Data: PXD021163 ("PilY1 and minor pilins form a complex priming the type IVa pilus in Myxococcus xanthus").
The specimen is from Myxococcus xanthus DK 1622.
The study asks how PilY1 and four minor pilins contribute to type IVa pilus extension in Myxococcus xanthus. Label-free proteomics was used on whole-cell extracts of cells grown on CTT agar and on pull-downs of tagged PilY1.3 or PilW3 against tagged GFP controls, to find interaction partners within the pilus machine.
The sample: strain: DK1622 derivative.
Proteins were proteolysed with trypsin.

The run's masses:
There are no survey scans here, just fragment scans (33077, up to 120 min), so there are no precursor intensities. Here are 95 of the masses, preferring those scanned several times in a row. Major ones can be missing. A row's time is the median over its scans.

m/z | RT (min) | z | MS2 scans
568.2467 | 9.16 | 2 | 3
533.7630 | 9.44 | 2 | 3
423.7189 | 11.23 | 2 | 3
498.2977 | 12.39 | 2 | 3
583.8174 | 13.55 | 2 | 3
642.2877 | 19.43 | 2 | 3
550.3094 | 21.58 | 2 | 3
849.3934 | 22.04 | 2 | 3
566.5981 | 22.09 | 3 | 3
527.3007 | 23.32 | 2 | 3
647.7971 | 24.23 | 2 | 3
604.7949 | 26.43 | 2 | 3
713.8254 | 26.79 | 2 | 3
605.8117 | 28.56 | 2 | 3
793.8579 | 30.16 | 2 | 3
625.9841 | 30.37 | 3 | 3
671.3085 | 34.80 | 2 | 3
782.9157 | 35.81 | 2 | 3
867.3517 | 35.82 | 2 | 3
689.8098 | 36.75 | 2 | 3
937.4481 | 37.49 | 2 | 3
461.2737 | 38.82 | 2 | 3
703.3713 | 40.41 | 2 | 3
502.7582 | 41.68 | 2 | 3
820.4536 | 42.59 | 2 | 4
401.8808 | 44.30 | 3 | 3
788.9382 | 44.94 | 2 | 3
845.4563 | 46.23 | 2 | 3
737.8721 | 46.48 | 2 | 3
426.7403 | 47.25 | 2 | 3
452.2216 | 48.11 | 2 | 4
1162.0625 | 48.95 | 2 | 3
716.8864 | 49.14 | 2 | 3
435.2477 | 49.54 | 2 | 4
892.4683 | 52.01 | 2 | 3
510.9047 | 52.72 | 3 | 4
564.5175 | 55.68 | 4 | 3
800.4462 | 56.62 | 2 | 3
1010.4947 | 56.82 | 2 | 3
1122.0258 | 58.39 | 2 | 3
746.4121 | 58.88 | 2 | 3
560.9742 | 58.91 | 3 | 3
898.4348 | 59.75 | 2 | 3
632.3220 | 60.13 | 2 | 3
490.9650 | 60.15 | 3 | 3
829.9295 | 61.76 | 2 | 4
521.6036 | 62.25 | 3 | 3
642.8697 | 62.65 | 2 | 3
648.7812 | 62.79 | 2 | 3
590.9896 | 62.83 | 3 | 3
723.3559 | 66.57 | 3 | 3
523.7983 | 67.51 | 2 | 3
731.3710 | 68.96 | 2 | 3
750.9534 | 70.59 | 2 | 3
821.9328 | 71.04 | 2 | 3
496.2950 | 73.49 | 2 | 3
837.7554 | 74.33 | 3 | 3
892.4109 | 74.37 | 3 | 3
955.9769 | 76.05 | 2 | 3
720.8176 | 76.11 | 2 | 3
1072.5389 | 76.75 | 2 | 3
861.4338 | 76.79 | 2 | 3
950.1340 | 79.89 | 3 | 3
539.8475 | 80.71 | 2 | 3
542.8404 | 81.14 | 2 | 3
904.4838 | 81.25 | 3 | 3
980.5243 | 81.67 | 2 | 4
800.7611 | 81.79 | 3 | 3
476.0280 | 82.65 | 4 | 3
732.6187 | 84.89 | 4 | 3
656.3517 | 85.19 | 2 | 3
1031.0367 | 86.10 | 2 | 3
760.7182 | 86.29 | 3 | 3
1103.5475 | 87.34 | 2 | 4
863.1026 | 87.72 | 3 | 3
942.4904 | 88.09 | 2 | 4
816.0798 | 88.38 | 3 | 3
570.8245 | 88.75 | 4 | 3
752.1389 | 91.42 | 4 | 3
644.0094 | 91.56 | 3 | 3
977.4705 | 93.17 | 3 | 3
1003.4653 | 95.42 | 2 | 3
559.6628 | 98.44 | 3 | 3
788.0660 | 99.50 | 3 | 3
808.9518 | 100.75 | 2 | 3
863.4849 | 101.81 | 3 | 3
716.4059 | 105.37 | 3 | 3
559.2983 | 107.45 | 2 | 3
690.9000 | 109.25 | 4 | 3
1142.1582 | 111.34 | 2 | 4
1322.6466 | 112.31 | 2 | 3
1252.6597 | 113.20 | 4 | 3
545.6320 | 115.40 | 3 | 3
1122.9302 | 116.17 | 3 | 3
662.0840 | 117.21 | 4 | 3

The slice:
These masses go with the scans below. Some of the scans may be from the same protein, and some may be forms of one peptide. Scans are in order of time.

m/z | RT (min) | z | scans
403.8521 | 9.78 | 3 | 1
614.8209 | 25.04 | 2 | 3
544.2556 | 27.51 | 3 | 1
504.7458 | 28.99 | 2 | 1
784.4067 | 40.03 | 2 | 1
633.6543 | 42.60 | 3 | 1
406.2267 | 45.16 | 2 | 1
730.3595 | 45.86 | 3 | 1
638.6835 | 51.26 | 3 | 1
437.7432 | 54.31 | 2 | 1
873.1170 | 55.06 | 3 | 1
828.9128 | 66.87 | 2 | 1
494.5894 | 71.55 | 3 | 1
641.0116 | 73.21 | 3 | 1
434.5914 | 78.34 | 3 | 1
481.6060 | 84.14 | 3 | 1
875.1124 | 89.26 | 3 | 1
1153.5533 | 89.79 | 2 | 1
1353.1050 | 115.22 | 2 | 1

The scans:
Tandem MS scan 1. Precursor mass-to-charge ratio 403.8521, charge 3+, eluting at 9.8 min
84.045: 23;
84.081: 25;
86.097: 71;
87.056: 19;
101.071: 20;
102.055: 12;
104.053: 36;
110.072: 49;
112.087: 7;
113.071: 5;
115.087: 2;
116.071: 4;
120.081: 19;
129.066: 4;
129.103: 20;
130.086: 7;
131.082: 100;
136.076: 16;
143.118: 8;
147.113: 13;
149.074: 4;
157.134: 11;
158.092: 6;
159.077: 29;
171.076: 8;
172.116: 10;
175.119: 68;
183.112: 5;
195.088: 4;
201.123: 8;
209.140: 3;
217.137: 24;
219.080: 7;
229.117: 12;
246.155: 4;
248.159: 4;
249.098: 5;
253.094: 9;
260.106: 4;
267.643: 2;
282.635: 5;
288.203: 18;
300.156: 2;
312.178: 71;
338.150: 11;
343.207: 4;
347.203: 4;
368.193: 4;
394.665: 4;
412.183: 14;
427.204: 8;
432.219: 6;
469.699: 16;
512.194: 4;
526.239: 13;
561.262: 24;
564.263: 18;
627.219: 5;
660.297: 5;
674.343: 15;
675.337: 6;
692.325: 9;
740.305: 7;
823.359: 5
First choice: SALDMQHDHR - 0.99
Source protein: histidine kinase (MXAN_0938, Q1DDS4)
Assigned peaks: 131.08: a2; 86.10: immonium L/I; 312.18: y2; 175.12: y1; 110.07: immonium H; 104.05: immonium M; 159.08: b2; 84.05: immonium Q-NH3; 101.07: immonium Q; 564.26: y4; 469.70: y7++; 412.18: y6++; 526.24: y8++; 229.12: int(LD); 338.15: y5-NH3++; 692.33: y5; 253.09: int(HD); 201.12: int(LD-CO); 427.20: y3; 112.09: immonium R-NH3; 158.09: y1-NH3; 823.36: y6; 282.64: y4++; 512.19: int(DMQH); 260.11: int(MQ); 300.16: int(ALD)

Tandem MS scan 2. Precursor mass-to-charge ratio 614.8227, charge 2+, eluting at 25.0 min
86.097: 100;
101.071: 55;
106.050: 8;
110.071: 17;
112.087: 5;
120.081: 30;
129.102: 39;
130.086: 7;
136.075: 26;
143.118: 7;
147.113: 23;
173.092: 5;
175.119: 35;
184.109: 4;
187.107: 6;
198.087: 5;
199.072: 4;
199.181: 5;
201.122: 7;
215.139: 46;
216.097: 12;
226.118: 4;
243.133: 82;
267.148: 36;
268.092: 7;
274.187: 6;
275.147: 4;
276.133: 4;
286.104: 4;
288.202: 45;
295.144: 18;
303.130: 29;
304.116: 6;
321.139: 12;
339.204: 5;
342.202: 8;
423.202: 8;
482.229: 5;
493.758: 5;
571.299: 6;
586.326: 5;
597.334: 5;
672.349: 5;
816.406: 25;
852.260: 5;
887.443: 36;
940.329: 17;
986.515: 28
First choice: IEVAGSTHVGMK - 0.99
Source protein: Protein phosphatase 1 (pph1, Q1DAQ0)
Assigned peaks: 86.10: immonium L/I; 243.13: b2; 215.14: a2; 129.10: y1-H2O; 887.44: y9; 986.52: y10; 816.41: y8; 147.11: y1; 110.07: immonium H; 216.10: int(AGS); 342.20: b3; 130.09: y1-NH3; 571.30: y5; 198.09: int(AGS-H2O); 493.76: y10++; 672.35: y6

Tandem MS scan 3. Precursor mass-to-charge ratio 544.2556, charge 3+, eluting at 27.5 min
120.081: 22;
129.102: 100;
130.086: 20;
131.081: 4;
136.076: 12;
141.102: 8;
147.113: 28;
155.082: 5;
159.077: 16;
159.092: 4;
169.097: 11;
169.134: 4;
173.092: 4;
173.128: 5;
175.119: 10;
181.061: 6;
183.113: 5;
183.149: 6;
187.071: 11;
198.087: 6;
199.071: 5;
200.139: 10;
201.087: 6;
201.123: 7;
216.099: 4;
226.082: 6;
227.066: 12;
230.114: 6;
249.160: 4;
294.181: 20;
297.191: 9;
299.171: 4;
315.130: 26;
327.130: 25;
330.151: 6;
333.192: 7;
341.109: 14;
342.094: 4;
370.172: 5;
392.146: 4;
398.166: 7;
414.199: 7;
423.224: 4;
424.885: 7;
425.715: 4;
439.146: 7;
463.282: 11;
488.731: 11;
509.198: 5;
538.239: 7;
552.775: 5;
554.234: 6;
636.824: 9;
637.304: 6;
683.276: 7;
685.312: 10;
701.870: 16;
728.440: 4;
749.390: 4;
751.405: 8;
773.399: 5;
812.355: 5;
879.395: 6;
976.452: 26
First choice: QDDPAKPGHFDEFK - 0.99
Source protein: succinate dehydrogenase (sdhB, Q1D6J0)
Assigned peaks: 129.10: y1-H2O; 147.11: y1; 976.45: y8; 120.08: immonium F; 130.09: y1-NH3; 294.18: y2; 341.11: b3-H2O; 227.07: b2-NH3; 488.73: y8++; 685.31: y5; 297.19: int(PAK); 636.82: y11++; 439.15: b4-NH3; 424.89: y11+++; 683.28: int(PGHFDE); 554.23: int(PGHFD); 226.08: b2-H2O; 637.30: b6-H2O; 879.40: y7; 552.78: y9++; 509.20: b5-H2O; 342.09: b3-NH3; 423.22: y3; 392.15: int(FDE); 216.10: a2

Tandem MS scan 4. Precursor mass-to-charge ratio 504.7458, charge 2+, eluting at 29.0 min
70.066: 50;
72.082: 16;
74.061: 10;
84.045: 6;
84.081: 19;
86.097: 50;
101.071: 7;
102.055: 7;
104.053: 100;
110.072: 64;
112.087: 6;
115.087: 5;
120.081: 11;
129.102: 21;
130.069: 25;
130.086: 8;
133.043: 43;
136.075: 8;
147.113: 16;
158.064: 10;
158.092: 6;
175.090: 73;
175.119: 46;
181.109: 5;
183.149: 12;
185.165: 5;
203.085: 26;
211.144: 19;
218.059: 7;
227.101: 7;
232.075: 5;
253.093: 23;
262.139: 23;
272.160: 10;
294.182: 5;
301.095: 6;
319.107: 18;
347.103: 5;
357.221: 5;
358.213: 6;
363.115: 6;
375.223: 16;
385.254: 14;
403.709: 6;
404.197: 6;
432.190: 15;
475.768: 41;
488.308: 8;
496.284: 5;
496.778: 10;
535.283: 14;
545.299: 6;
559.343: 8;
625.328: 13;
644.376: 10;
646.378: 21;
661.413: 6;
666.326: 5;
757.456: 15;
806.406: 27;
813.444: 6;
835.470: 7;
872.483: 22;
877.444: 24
First choice: MAC[Carbamidomethyl]SALIDK - 0.99
Source protein: succinate dehydrogenase (sdhB, Q1D6J0)
Assigned peaks: 104.05: immonium M; 175.09: a2; 86.10: immonium L/I; 133.04: immonium C(cam); 806.41: y7; 203.09: b2; 877.44: y8; 262.14: y2; 646.38: y6; 129.10: y1-H2O; 84.08: immonium K-NH3; 319.11: int(AC[Carbamidomethyl]S); 147.11: y1; 375.22: y3; 432.19: int(C[Carbamidomethyl]SAL); 272.16: int(SAL); 488.31: y4; 559.34: y5; 130.09: y1-NH3; 403.71: y7++; 301.10: int(AC[Carbamidomethyl]S-H2O); 363.12: b3

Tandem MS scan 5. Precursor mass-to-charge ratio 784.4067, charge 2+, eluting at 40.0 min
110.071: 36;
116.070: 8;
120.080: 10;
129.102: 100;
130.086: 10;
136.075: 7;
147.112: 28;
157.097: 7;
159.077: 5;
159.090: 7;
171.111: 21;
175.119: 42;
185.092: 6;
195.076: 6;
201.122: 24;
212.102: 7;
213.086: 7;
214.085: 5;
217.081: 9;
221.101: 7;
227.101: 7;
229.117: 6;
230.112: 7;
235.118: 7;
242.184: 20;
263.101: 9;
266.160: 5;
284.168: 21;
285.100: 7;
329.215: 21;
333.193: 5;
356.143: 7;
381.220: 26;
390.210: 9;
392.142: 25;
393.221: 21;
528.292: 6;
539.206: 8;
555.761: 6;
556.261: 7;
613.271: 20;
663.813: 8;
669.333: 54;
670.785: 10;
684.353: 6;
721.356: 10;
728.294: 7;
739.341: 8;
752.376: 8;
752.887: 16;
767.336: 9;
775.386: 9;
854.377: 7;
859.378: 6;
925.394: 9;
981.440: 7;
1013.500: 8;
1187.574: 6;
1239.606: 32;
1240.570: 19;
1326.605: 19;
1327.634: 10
First choice: KLSPEEIENFPHK - 0.99
Source protein: Protein phosphatase 1 (pph1, Q1DAQ0)
Assigned peaks: 129.10: y1-H2O; 110.07: immonium H; 1239.61: y10; 147.11: y1; 381.22: y3; 329.22: b3; 284.17: y2; 242.18: b2; 1326.61: y11; 130.09: y1-NH3; 120.08: immonium F; 390.21: b7-H2O++; 775.39: parent-H2O++; 1013.50: y8; 663.81: y11++; 356.14: int(PEE); 684.35: b6; 1187.57: b10; 528.29: y4; 266.16: y2-H2O

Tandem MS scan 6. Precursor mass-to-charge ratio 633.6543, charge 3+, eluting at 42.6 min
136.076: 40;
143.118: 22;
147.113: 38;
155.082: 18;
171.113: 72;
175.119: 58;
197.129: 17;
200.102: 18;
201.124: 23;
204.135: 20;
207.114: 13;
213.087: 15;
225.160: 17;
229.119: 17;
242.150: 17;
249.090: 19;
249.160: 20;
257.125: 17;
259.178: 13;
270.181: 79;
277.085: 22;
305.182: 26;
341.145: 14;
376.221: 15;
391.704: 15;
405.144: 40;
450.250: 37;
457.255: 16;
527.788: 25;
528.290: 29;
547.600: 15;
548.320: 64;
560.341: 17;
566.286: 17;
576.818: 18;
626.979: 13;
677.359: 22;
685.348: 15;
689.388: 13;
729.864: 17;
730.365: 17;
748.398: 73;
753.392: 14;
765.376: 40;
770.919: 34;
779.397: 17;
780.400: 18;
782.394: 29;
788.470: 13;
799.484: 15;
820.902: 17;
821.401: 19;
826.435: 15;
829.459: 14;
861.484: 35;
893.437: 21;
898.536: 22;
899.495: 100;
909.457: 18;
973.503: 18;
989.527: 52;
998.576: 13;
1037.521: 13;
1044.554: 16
First choice: LGAQAYNHAFHEALATGK - 0.99
Source protein: Beta-glucosidase A (bglA, Q1CYU5)
Assigned peaks: 171.11: b2; 765.38: y14++; 136.08: immonium Y; 147.11: y1; 305.18: y3; 143.12: a2; 893.44: y17++; 204.14: y2; 821.40: y15-NH3++ M+1; 973.50: y9; 560.34: y6; 242.15: b3; 730.37: y13++ M+1; 820.90: y15-NH3++; 729.86: y13++; 257.13: int(GAQ); 1044.55: y10; 376.22: y4; 826.44: y8; 689.39: y7

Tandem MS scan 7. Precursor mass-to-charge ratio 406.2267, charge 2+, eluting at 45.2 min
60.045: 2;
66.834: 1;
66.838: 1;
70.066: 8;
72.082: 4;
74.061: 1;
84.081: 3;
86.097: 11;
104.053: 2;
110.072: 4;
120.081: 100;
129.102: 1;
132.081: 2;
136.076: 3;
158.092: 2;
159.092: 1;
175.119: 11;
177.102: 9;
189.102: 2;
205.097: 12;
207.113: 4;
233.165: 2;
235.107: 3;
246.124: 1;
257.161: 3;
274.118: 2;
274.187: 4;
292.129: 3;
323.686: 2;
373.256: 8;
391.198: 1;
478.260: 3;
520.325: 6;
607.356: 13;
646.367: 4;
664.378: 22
First choice: FGSFVVR - 0.99
Source protein: Alginate export domain-containing protein (MXAN_3830, Q1D5R1)
Assigned peaks: 120.08: immonium F; 664.38: y6; 607.36: y5; 205.10: b2; 175.12: y1; 177.10: a2; 373.26: y3; 520.33: y4; 274.19: y2; 207.11: int(SF-CO); 72.08: immonium V; 646.37: y6-H2O; 257.16: y2-NH3; 292.13: b3; 235.11: int(SF); 323.69: y6-H2O++; 274.12: b3-H2O; 60.05: immonium S; 158.09: y1-NH3; 391.20: int(GSFV)

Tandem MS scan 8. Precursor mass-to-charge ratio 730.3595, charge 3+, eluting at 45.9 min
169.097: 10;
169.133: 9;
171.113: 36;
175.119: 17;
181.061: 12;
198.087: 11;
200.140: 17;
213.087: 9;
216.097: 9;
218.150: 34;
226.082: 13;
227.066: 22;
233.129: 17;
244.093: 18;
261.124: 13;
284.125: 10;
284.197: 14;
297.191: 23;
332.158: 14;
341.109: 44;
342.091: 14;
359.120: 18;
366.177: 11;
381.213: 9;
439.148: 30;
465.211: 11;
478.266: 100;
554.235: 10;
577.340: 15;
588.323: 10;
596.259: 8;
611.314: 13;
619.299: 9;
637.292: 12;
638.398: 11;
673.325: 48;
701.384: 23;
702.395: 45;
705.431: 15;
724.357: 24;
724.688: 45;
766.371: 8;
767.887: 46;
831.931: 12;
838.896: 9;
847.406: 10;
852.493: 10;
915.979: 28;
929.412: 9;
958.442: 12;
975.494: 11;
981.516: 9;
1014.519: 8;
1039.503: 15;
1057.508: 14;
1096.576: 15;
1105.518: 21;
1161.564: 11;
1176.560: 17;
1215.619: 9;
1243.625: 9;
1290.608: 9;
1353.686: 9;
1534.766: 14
Compared with scan 3, this peptide measures about 558.31 Da heavier. Moved by the same mass, divided by the ion's charge: scan 3's y1 to 705.43 (y6 here), y2 to 852.49 (y7 here), y5 to 1243.63 (y10 here), y8 to 1534.77 (y13 here), y8++ to 767.89 (y13++ here).
First choice: QDDPAKPGHFDEFKVPYAK - 0.99
Source protein: succinate dehydrogenase (sdhB, Q1D6J0)
Assigned peaks: 478.27: y4; 767.89: y13++; 724.69: parent-NH3+++; 341.11: b3-H2O; 218.15: y2; 439.15: b4-NH3; 915.98: y16++; 724.36: parent-H2O+++; 297.19: int(PAK); 227.07: b2-NH3; 359.12: b3; 244.09: b2; 233.13: int(PY-CO); 200.14: y2-H2O; 705.43: y6; 1096.58: y9; 577.34: y5; 342.09: b3-NH3; 332.16: int(PYA); 1534.77: y13; 261.12: int(PY); 226.08: b2-H2O; 637.29: b6-H2O; 831.93: y14++; 465.21: b9-NH3++; 588.32: int(PAKPGH); 284.13: int(DPA); 169.10: int(PA); 852.49: y7; 847.41: b15-H2O++; 554.24: int(PGHFD); 381.21: y3; 216.10: a2; 929.41: b9-NH3; 1243.63: y10; 213.09: int(DP); 596.26: b11-NH3++

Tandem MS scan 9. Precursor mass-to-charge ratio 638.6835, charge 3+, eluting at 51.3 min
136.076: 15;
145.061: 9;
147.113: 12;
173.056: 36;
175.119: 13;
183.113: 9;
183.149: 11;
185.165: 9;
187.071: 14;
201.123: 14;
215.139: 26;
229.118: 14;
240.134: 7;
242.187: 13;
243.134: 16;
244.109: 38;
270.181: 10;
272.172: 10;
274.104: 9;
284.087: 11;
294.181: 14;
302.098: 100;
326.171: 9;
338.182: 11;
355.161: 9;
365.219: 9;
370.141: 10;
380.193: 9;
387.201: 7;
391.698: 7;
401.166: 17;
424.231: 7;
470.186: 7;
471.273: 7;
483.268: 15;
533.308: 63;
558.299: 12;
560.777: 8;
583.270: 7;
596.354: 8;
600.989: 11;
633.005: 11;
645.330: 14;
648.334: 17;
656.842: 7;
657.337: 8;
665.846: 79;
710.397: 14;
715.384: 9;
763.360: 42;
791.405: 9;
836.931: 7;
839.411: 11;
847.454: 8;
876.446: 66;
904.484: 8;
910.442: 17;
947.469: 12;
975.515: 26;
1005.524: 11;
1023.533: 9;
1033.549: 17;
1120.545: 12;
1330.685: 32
First choice: IKGWVPIDGTHNLGPGPR - 0.99
Source protein: succinate dehydrogenase (sdhB, Q1D6J0)
Assigned peaks: 665.85: y13++; 1330.69: y13; 483.27: y5; 710.40: y7; 175.12: y1; 242.19: b2; 1120.55: y11; 600.99: y17+++; 1005.52: y10; 633.01: parent-NH3+++; 272.17: y2; 274.10: int(DGT); 326.17: int(PID); 715.38: y14++; 596.35: y6; 847.45: y8; 560.78: y11++; 657.34: y13-NH3++; 836.93: y16++; 656.84: y13-H2O++; 471.27: int(KGWV); 424.23: y8++
Probable second peptide in the scan: DGEVLDDPAAFK, charge 2, m/z 638.81; its peaks: 147.11: y1; 173.06: b2; 294.18: y2; 302.10: b3; 365.22: y3; 401.17: b4; 533.31: y5; 648.33: y6; 763.36: y7; 876.45: y8; 975.52: y9

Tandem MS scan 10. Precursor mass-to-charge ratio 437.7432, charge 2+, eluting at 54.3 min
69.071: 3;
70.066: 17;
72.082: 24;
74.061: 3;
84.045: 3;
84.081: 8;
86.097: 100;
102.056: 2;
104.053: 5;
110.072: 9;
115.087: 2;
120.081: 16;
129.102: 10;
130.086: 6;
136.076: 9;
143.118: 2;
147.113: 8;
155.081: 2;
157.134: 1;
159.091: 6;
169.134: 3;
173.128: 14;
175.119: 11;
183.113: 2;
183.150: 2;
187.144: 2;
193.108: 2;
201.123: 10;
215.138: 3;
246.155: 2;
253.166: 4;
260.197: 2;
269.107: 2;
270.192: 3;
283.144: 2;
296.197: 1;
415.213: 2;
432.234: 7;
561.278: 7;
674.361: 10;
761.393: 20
First choice: ISLEWAR - 0.99
Source protein: Beta-glucosidase A (bglA, Q1CYU5)
Assigned peaks: 86.10: immonium L/I; 761.39: y6; 173.13: a2; 175.12: y1; 674.36: y5; 201.12: b2; 561.28: y4; 432.23: y3; 159.09: immonium W; 84.05: immonium E-H2O; 183.11: b2-H2O; 102.06: immonium E; 246.16: y2; 415.21: y3-NH3; 296.20: b3-H2O

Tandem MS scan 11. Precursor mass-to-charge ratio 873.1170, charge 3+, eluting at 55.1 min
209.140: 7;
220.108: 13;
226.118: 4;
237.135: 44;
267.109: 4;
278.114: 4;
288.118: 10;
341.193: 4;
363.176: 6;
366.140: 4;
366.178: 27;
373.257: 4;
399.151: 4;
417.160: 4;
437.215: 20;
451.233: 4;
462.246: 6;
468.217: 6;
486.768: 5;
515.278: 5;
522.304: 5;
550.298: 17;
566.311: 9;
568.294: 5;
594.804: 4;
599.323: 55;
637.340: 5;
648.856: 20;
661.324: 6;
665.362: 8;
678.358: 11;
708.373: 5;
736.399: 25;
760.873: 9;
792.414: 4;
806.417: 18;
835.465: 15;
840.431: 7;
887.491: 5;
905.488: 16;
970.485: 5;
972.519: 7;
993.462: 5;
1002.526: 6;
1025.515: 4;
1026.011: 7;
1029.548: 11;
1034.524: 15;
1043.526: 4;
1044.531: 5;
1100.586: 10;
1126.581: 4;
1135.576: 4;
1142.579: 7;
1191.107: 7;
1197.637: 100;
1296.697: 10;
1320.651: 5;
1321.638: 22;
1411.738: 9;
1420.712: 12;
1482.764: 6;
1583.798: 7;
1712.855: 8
First choice: VHEAIQQVETADVPAGHVAYEVVR - 0.99
Source protein: Protein GrpE (grpE, P95333)
Assigned peaks: 1197.64: y11; 599.32: y11++; 237.14: b2; 366.18: b3; 736.40: y6; 1321.64: b12; 437.22: b4; 648.86: y12++; 806.42: b7; 550.30: b5; 905.49: b8; 835.47: y7; 1034.52: b9; 1420.71: b13; 678.36: b6; 1029.55: y9; 288.12: int(TAD); 1100.59: y10; 1296.70: y12; 1411.74: y13; 665.36: y5; 1712.86: y16; 972.52: y8; 209.14: a2; 1191.11: y22++; 1026.01: y19-NH3++; 462.25: int(PAGHV); 363.18: int(PAGH); 1482.76: y14; 661.32: b12++; 486.77: y8++; 522.30: a5; 568.29: b10++; 515.28: y9++; 1025.52: y19-H2O++; 226.12: int(PAG); 373.26: y3; 1126.58: y21++; 594.80: b11-H2O++; 417.16: int(ETAD); 792.41: y15++; 451.23: int(HEAI); 267.11: int(HE); 1135.58: b10

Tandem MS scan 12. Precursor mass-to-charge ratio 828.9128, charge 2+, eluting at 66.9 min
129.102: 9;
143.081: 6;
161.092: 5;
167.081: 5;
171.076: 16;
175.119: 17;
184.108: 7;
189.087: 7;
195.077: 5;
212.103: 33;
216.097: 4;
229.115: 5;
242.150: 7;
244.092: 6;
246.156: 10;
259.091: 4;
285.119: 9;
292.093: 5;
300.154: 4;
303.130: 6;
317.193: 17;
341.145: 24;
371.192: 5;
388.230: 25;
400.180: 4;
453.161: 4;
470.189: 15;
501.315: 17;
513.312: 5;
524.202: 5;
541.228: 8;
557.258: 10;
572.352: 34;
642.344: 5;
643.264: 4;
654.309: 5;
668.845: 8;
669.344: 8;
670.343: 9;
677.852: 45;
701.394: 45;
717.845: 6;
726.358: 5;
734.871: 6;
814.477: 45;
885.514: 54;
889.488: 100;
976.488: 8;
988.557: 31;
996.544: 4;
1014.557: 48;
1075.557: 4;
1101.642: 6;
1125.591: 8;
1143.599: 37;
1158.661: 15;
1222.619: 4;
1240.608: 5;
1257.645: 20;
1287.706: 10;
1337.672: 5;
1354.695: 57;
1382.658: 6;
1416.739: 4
First choice: STNPNEEALEALAAAR - 0.99
Source protein: DUF485 domain-containing protein (MXAN_5857, Q1D029)
Assigned peaks: 1354.70: y13; 885.51: y9; 1014.56: y10; 677.85: y13++; 701.39: y7; 814.48: y8; 1143.60: y11; 572.35: y6; 212.10: int(NP); 388.23: y4; 341.15: int(PNE); 1257.65: y12; 317.19: y3; 501.32: y5; 175.12: y1; 171.08: b2-H2O; 470.19: int(PNEE); 246.16: y2; 285.12: b3-H2O; 541.23: int(PNEEA); 669.34: y13-NH3++; 668.85: y13-H2O++; 1125.59: y11-H2O; 184.11: int(NP-CO); 189.09: b2; 143.08: int(AA); 244.09: int(NE); 734.87: y14++; 303.13: b3; 726.36: y14-NH3++; 1240.61: y12-NH3; 161.09: a2; 654.31: int(PNEEAL); 1337.67: y13-NH3; 643.26: b6; 996.54: y10-H2O; 400.18: b4; 216.10: int(TN); 259.09: int(EE)

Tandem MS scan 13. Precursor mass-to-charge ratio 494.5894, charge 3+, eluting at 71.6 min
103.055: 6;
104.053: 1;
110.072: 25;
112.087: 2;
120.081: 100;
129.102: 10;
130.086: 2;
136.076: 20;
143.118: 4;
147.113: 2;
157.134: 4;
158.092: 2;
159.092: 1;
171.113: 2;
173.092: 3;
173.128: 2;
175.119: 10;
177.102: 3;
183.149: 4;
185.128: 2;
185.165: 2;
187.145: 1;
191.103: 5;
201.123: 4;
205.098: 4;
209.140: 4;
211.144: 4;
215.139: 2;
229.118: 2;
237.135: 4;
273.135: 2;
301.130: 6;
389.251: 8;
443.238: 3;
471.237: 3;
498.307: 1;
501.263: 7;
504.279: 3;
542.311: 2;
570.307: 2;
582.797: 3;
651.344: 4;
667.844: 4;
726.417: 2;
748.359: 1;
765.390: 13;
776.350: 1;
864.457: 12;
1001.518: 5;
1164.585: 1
First choice: FGLYHVNFDTLR - 0.99
Source protein: Beta-glucosidase A (bglA, Q1CYU5)
Assigned peaks: 120.08: immonium F; 110.07: immonium H; 136.08: immonium Y; 765.39: y6; 864.46: y7; 175.12: y1; 389.25: y3; 501.26: y8++; 301.13: int(YH); 1001.52: y8; 667.84: y11++; 237.14: int(HV); 143.12: int(GL-CO); 209.14: int(HV-CO); 651.34: y5; 205.10: b2; 582.80: y9++; 177.10: a2; 471.24: int(GLYH); 504.28: y4; 215.14: int(TL); 273.14: int(YH-CO); 158.09: y1-NH3; 112.09: immonium R-NH3; 171.11: int(GL); 748.36: y6-NH3; 187.15: int(TL-CO); 1164.59: y9

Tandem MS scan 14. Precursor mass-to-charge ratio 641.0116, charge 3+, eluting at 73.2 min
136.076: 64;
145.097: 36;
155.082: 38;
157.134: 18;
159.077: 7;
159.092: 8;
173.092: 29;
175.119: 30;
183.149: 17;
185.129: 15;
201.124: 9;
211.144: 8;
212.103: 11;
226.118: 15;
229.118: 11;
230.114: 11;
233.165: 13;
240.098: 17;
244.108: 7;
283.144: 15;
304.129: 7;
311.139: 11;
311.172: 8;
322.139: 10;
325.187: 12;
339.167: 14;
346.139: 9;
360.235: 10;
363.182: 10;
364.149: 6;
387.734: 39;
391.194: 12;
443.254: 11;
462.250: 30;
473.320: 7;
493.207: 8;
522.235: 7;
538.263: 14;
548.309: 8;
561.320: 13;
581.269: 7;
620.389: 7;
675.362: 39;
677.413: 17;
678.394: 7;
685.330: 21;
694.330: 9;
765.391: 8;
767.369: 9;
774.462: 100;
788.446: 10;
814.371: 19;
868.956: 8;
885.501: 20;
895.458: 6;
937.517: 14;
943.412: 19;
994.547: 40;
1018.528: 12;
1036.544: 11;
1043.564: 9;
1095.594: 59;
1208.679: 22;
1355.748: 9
First choice: LASGVAHELGTPLNVVMGR - 0.90
Source protein: histidine kinase (MXAN_0938, Q1DDS4)
Assigned peaks: 675.36: y6; 175.12: y1; 462.25: y4; 885.50: y8; 157.13: a2; 185.13: b2; 561.32: y5; 325.19: int(PLN); 1018.53: b11-H2O; 443.25: y8++; 1036.54: b11; 363.18: y3; 788.45: y7; 1043.56: y10; 765.39: b8; 868.96: y17++; 311.17: b4-H2O
Probable second peptide in the scan: ATAGTYFITGYPGFIGKR, charge 3, m/z 640.67; its peaks: 173.09: b2; 360.24: y3; 473.32: y4; 620.39: y5; 677.41: y6; 774.46: y7; 994.55: y9; 1095.59: y10; 1208.68: y11; 1355.75: y12

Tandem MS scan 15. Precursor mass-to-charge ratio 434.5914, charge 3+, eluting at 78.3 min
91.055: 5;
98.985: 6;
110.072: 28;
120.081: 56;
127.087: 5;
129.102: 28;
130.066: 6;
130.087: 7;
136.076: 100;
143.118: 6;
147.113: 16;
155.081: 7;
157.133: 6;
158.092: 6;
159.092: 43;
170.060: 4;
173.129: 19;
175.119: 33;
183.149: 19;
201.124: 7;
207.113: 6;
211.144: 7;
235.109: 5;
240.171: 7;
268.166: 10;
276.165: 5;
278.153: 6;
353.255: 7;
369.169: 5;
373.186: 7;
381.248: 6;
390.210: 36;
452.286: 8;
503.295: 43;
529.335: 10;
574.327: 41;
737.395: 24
First choice: IGPILAYALNTR - 0.99
Source protein: Alginate export domain-containing protein (MXAN_3830, Q1D5R1)
Assigned peaks: 136.08: immonium Y; 503.30: y4; 574.33: y5; 390.21: y3; 175.12: y1; 737.40: y6; 183.15: int(PI-CO); 268.17: b3; 155.08: int(GP); 353.26: a4; 240.17: a3; 211.14: int(PI); 373.19: y3-NH3; 158.09: y1-NH3; 381.25: b4; 207.11: int(AY-CO); 143.12: a2; 127.09: int(GP-CO); 235.11: int(AY); 276.17: y2

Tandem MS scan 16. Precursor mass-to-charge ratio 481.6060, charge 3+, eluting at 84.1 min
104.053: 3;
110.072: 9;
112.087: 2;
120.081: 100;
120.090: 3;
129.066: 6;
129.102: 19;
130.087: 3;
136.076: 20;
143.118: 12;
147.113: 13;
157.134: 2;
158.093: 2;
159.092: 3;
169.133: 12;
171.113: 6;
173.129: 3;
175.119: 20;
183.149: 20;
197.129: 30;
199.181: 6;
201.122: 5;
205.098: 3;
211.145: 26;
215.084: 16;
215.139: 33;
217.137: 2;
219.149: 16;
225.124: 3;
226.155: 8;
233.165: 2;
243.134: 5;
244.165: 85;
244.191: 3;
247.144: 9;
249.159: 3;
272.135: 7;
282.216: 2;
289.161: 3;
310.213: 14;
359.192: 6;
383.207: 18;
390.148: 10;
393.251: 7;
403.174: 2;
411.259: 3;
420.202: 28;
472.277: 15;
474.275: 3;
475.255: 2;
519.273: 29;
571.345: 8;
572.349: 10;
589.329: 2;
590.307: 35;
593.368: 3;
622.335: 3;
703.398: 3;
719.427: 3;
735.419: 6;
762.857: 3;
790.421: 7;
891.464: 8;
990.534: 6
First choice: EIPLVTSIAVMNR - 0.99
Source protein: succinate dehydrogenase (sdhB, Q1D6J0)
Assigned peaks: 590.31: y5; 215.14: a2; 519.27: y4; 420.20: y3; 175.12: y1; 310.21: int(PLV); 891.46: y8; 790.42: y7; 272.14: y2-NH3; 990.53: y9; 243.13: b2; 411.26: int(PLVT); 104.05: immonium M; 289.16: y2; 703.40: y6; 225.12: b2-H2O; 112.09: immonium R-NH3; 158.09: y1-NH3; 403.17: y3-NH3

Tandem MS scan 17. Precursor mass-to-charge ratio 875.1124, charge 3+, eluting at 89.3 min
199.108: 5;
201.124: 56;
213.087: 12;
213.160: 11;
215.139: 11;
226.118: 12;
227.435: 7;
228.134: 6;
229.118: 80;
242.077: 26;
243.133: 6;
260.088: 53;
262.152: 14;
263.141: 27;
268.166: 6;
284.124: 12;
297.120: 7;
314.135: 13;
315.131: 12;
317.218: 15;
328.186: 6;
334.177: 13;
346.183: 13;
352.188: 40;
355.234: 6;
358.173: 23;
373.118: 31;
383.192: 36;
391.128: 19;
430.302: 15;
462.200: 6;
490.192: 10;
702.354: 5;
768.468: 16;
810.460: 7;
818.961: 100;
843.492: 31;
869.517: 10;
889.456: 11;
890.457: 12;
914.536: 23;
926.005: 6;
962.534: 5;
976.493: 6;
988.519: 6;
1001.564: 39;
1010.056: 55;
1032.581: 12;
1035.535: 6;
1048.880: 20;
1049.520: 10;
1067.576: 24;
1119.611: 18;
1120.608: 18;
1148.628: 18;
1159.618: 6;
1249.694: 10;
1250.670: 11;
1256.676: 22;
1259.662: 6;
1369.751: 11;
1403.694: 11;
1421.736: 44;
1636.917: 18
First choice: DGSMVDPAVDPGLLHSYTPVLIGNR - 0.99
Source protein: histidine kinase (MXAN_0938, Q1DDS4)
Assigned peaks: 818.96: y15++; 1010.06: y19++; 260.09: b3; 383.19: int(VDPA); 373.12: b4-H2O; 242.08: b3-H2O; 1067.58: y20++; 1256.68: y11; 391.13: b4; 1120.61: y10 M+1; 1119.61: y10; 1636.92: y15; 768.47: y7; 346.18: y3; 284.12: int(DPA); 1032.58: y9; 1369.75: y12; 490.19: b5; 869.52: y8; 810.46: y15-NH3++; 462.20: a5; 926.01: y17++; 268.17: int(PAV)

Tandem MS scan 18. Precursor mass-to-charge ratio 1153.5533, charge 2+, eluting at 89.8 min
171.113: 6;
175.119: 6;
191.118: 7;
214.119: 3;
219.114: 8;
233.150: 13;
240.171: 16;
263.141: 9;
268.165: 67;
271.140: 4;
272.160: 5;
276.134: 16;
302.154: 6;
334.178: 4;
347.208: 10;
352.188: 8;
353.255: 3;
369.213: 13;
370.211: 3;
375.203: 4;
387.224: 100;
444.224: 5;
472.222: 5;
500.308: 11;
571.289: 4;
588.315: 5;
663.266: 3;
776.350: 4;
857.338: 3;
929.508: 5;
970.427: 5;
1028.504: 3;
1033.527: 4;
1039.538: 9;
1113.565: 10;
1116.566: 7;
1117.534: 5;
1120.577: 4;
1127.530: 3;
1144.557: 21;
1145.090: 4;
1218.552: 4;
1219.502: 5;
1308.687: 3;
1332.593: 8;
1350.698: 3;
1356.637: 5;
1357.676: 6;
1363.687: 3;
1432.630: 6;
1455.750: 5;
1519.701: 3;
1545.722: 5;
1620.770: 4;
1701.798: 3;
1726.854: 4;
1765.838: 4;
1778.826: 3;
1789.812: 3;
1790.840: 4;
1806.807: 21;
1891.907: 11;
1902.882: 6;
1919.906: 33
First choice: AFGVNVNTFGHPDYTGELPGLT - 0.99
Source protein: Tat (Twin-arginine translocation) pathway signal sequence domain protein (MXAN_5487, Q1D143)
Assigned peaks: 387.22: y4; 268.17: int(LPG); 1919.91: b18; 1144.56: b11; 1806.81: b17; 276.13: b3; 233.15: y2; 369.21: y4-H2O; 500.31: y5; 1891.91: a18; 347.21: a4; 219.11: b2; 1116.57: a11; 191.12: a2; 1902.88: b18-NH3; 171.11: int(GL); 588.32: b6; 472.22: b5-NH3; 272.16: y3-H2O; 1356.64: b13; 271.14: int(GVN); 571.29: b6-NH3; 375.20: b4; 370.21: int(GVNV); 1519.70: b14; 663.27: int(PDYTGE); 214.12: int(VN); 1127.53: b11-NH3; 1778.83: a17

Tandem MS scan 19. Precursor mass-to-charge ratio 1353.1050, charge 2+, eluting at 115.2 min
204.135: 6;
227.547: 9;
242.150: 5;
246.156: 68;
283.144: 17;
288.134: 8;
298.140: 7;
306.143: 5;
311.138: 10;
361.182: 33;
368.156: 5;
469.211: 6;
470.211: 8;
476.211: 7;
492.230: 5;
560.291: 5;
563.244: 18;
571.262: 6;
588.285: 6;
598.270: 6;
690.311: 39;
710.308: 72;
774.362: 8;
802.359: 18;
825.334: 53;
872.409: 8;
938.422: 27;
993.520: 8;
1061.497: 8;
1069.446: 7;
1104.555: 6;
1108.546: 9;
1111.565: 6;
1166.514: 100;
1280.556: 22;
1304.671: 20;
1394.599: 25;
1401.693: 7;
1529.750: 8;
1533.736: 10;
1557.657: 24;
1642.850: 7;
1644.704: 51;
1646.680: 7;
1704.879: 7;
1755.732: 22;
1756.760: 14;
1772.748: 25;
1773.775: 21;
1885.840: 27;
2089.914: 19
First choice: YFGTFGFLQSYNNPMLDFSDDAR - 0.99
Source protein: Alginate export domain-containing protein (MXAN_3830, Q1D5R1)
Assigned peaks: 1166.51: y10; 710.31: y6; 246.16: y2; 825.33: y7; 1644.70: y14; 361.18: y3; 938.42: y8; 1885.84: y16; 1394.60: y12; 1772.75: y15; 1557.66: y13; 1280.56: y11; 1755.73: y15-NH3; 2089.91: y18; 563.24: y5; 802.36: b7-H2O; 283.14: a2; 311.14: b2; 1061.50: b9; 288.13: int(FGT-H2O); 476.21: y4; 1069.45: y9; 469.21: b4; 598.27: b5-H2O; 368.16: b3; 242.15: int(LQ); 306.14: int(FGT)

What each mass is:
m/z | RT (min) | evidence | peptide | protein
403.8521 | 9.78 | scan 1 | SALDMQHDHR | histidine kinase (Q1DDS4)
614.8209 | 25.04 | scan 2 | IEVAGSTHVGMK | pph1
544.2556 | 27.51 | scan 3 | QDDPAKPGHFDEFK | sdhB
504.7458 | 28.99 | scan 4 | MAC[Carbamidomethyl]SALIDK | sdhB
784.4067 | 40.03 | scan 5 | KLSPEEIENFPHK | pph1
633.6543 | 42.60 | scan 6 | LGAQAYNHAFHEALATGK | bglA
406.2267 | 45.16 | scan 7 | FGSFVVR | Alginate export domain-containing protein (Q1D5R1)
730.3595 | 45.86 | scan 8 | QDDPAKPGHFDEFKVPYAK | sdhB
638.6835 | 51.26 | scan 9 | IKGWVPIDGTHNLGPGPR | sdhB
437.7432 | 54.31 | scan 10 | ISLEWAR | bglA
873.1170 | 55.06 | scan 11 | VHEAIQQVETADVPAGHVAYEVVR | grpE
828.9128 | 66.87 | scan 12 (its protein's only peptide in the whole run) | STNPNEEALEALAAAR | DUF485 domain-containing protein (Q1D029) (rests on one peptide)
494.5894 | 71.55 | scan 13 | FGLYHVNFDTLR | bglA
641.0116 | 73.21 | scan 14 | LASGVAHELGTPLNVVMGR | histidine kinase (Q1DDS4)
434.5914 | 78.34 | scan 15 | IGPILAYALNTR | Alginate export domain-containing protein (Q1D5R1)
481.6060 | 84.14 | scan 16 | EIPLVTSIAVMNR | sdhB
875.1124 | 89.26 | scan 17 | DGSMVDPAVDPGLLHSYTPVLIGNR | histidine kinase (Q1DDS4)
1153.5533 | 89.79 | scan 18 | AFGVNVNTFGHPDYTGELPGLT | Tat (Twin-arginine translocation) pathway signal sequence domain protein (Q1D143)
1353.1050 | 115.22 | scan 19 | YFGTFGFLQSYNNPMLDFSDDAR | Alginate export domain-containing protein (Q1D5R1)

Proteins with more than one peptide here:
- Scans 1, 14 and 17: 3 peptides of histidine kinase (MXAN_0938, Q1DDS4). These scans cover residues 34-43, 111-135 and 262-280 of its 492 residues.
- Scans 2 and 5: 2 peptides of Protein phosphatase 1 (pph1, Q1DAQ0). These scans cover residues 3-14 and 158-170 of its 254 residues.
- Scans 3, 4, 8, 9 and 16: 5 peptides of succinate dehydrogenase (sdhB, Q1D6J0). These scans cover residues 21-39, 89-97, 130-147 and 232-244 of its 269 residues.
- Scans 6, 10 and 13: 3 peptides of Beta-glucosidase A (bglA, Q1CYU5). These scans cover residues 74-80, 237-254 and 394-405 of its 435 residues.
- Scans 7, 15 and 19: 3 peptides of Alginate export domain-containing protein (MXAN_3830, Q1D5R1). These scans cover residues 138-160, 185-191 and 271-282 of its 325 residues.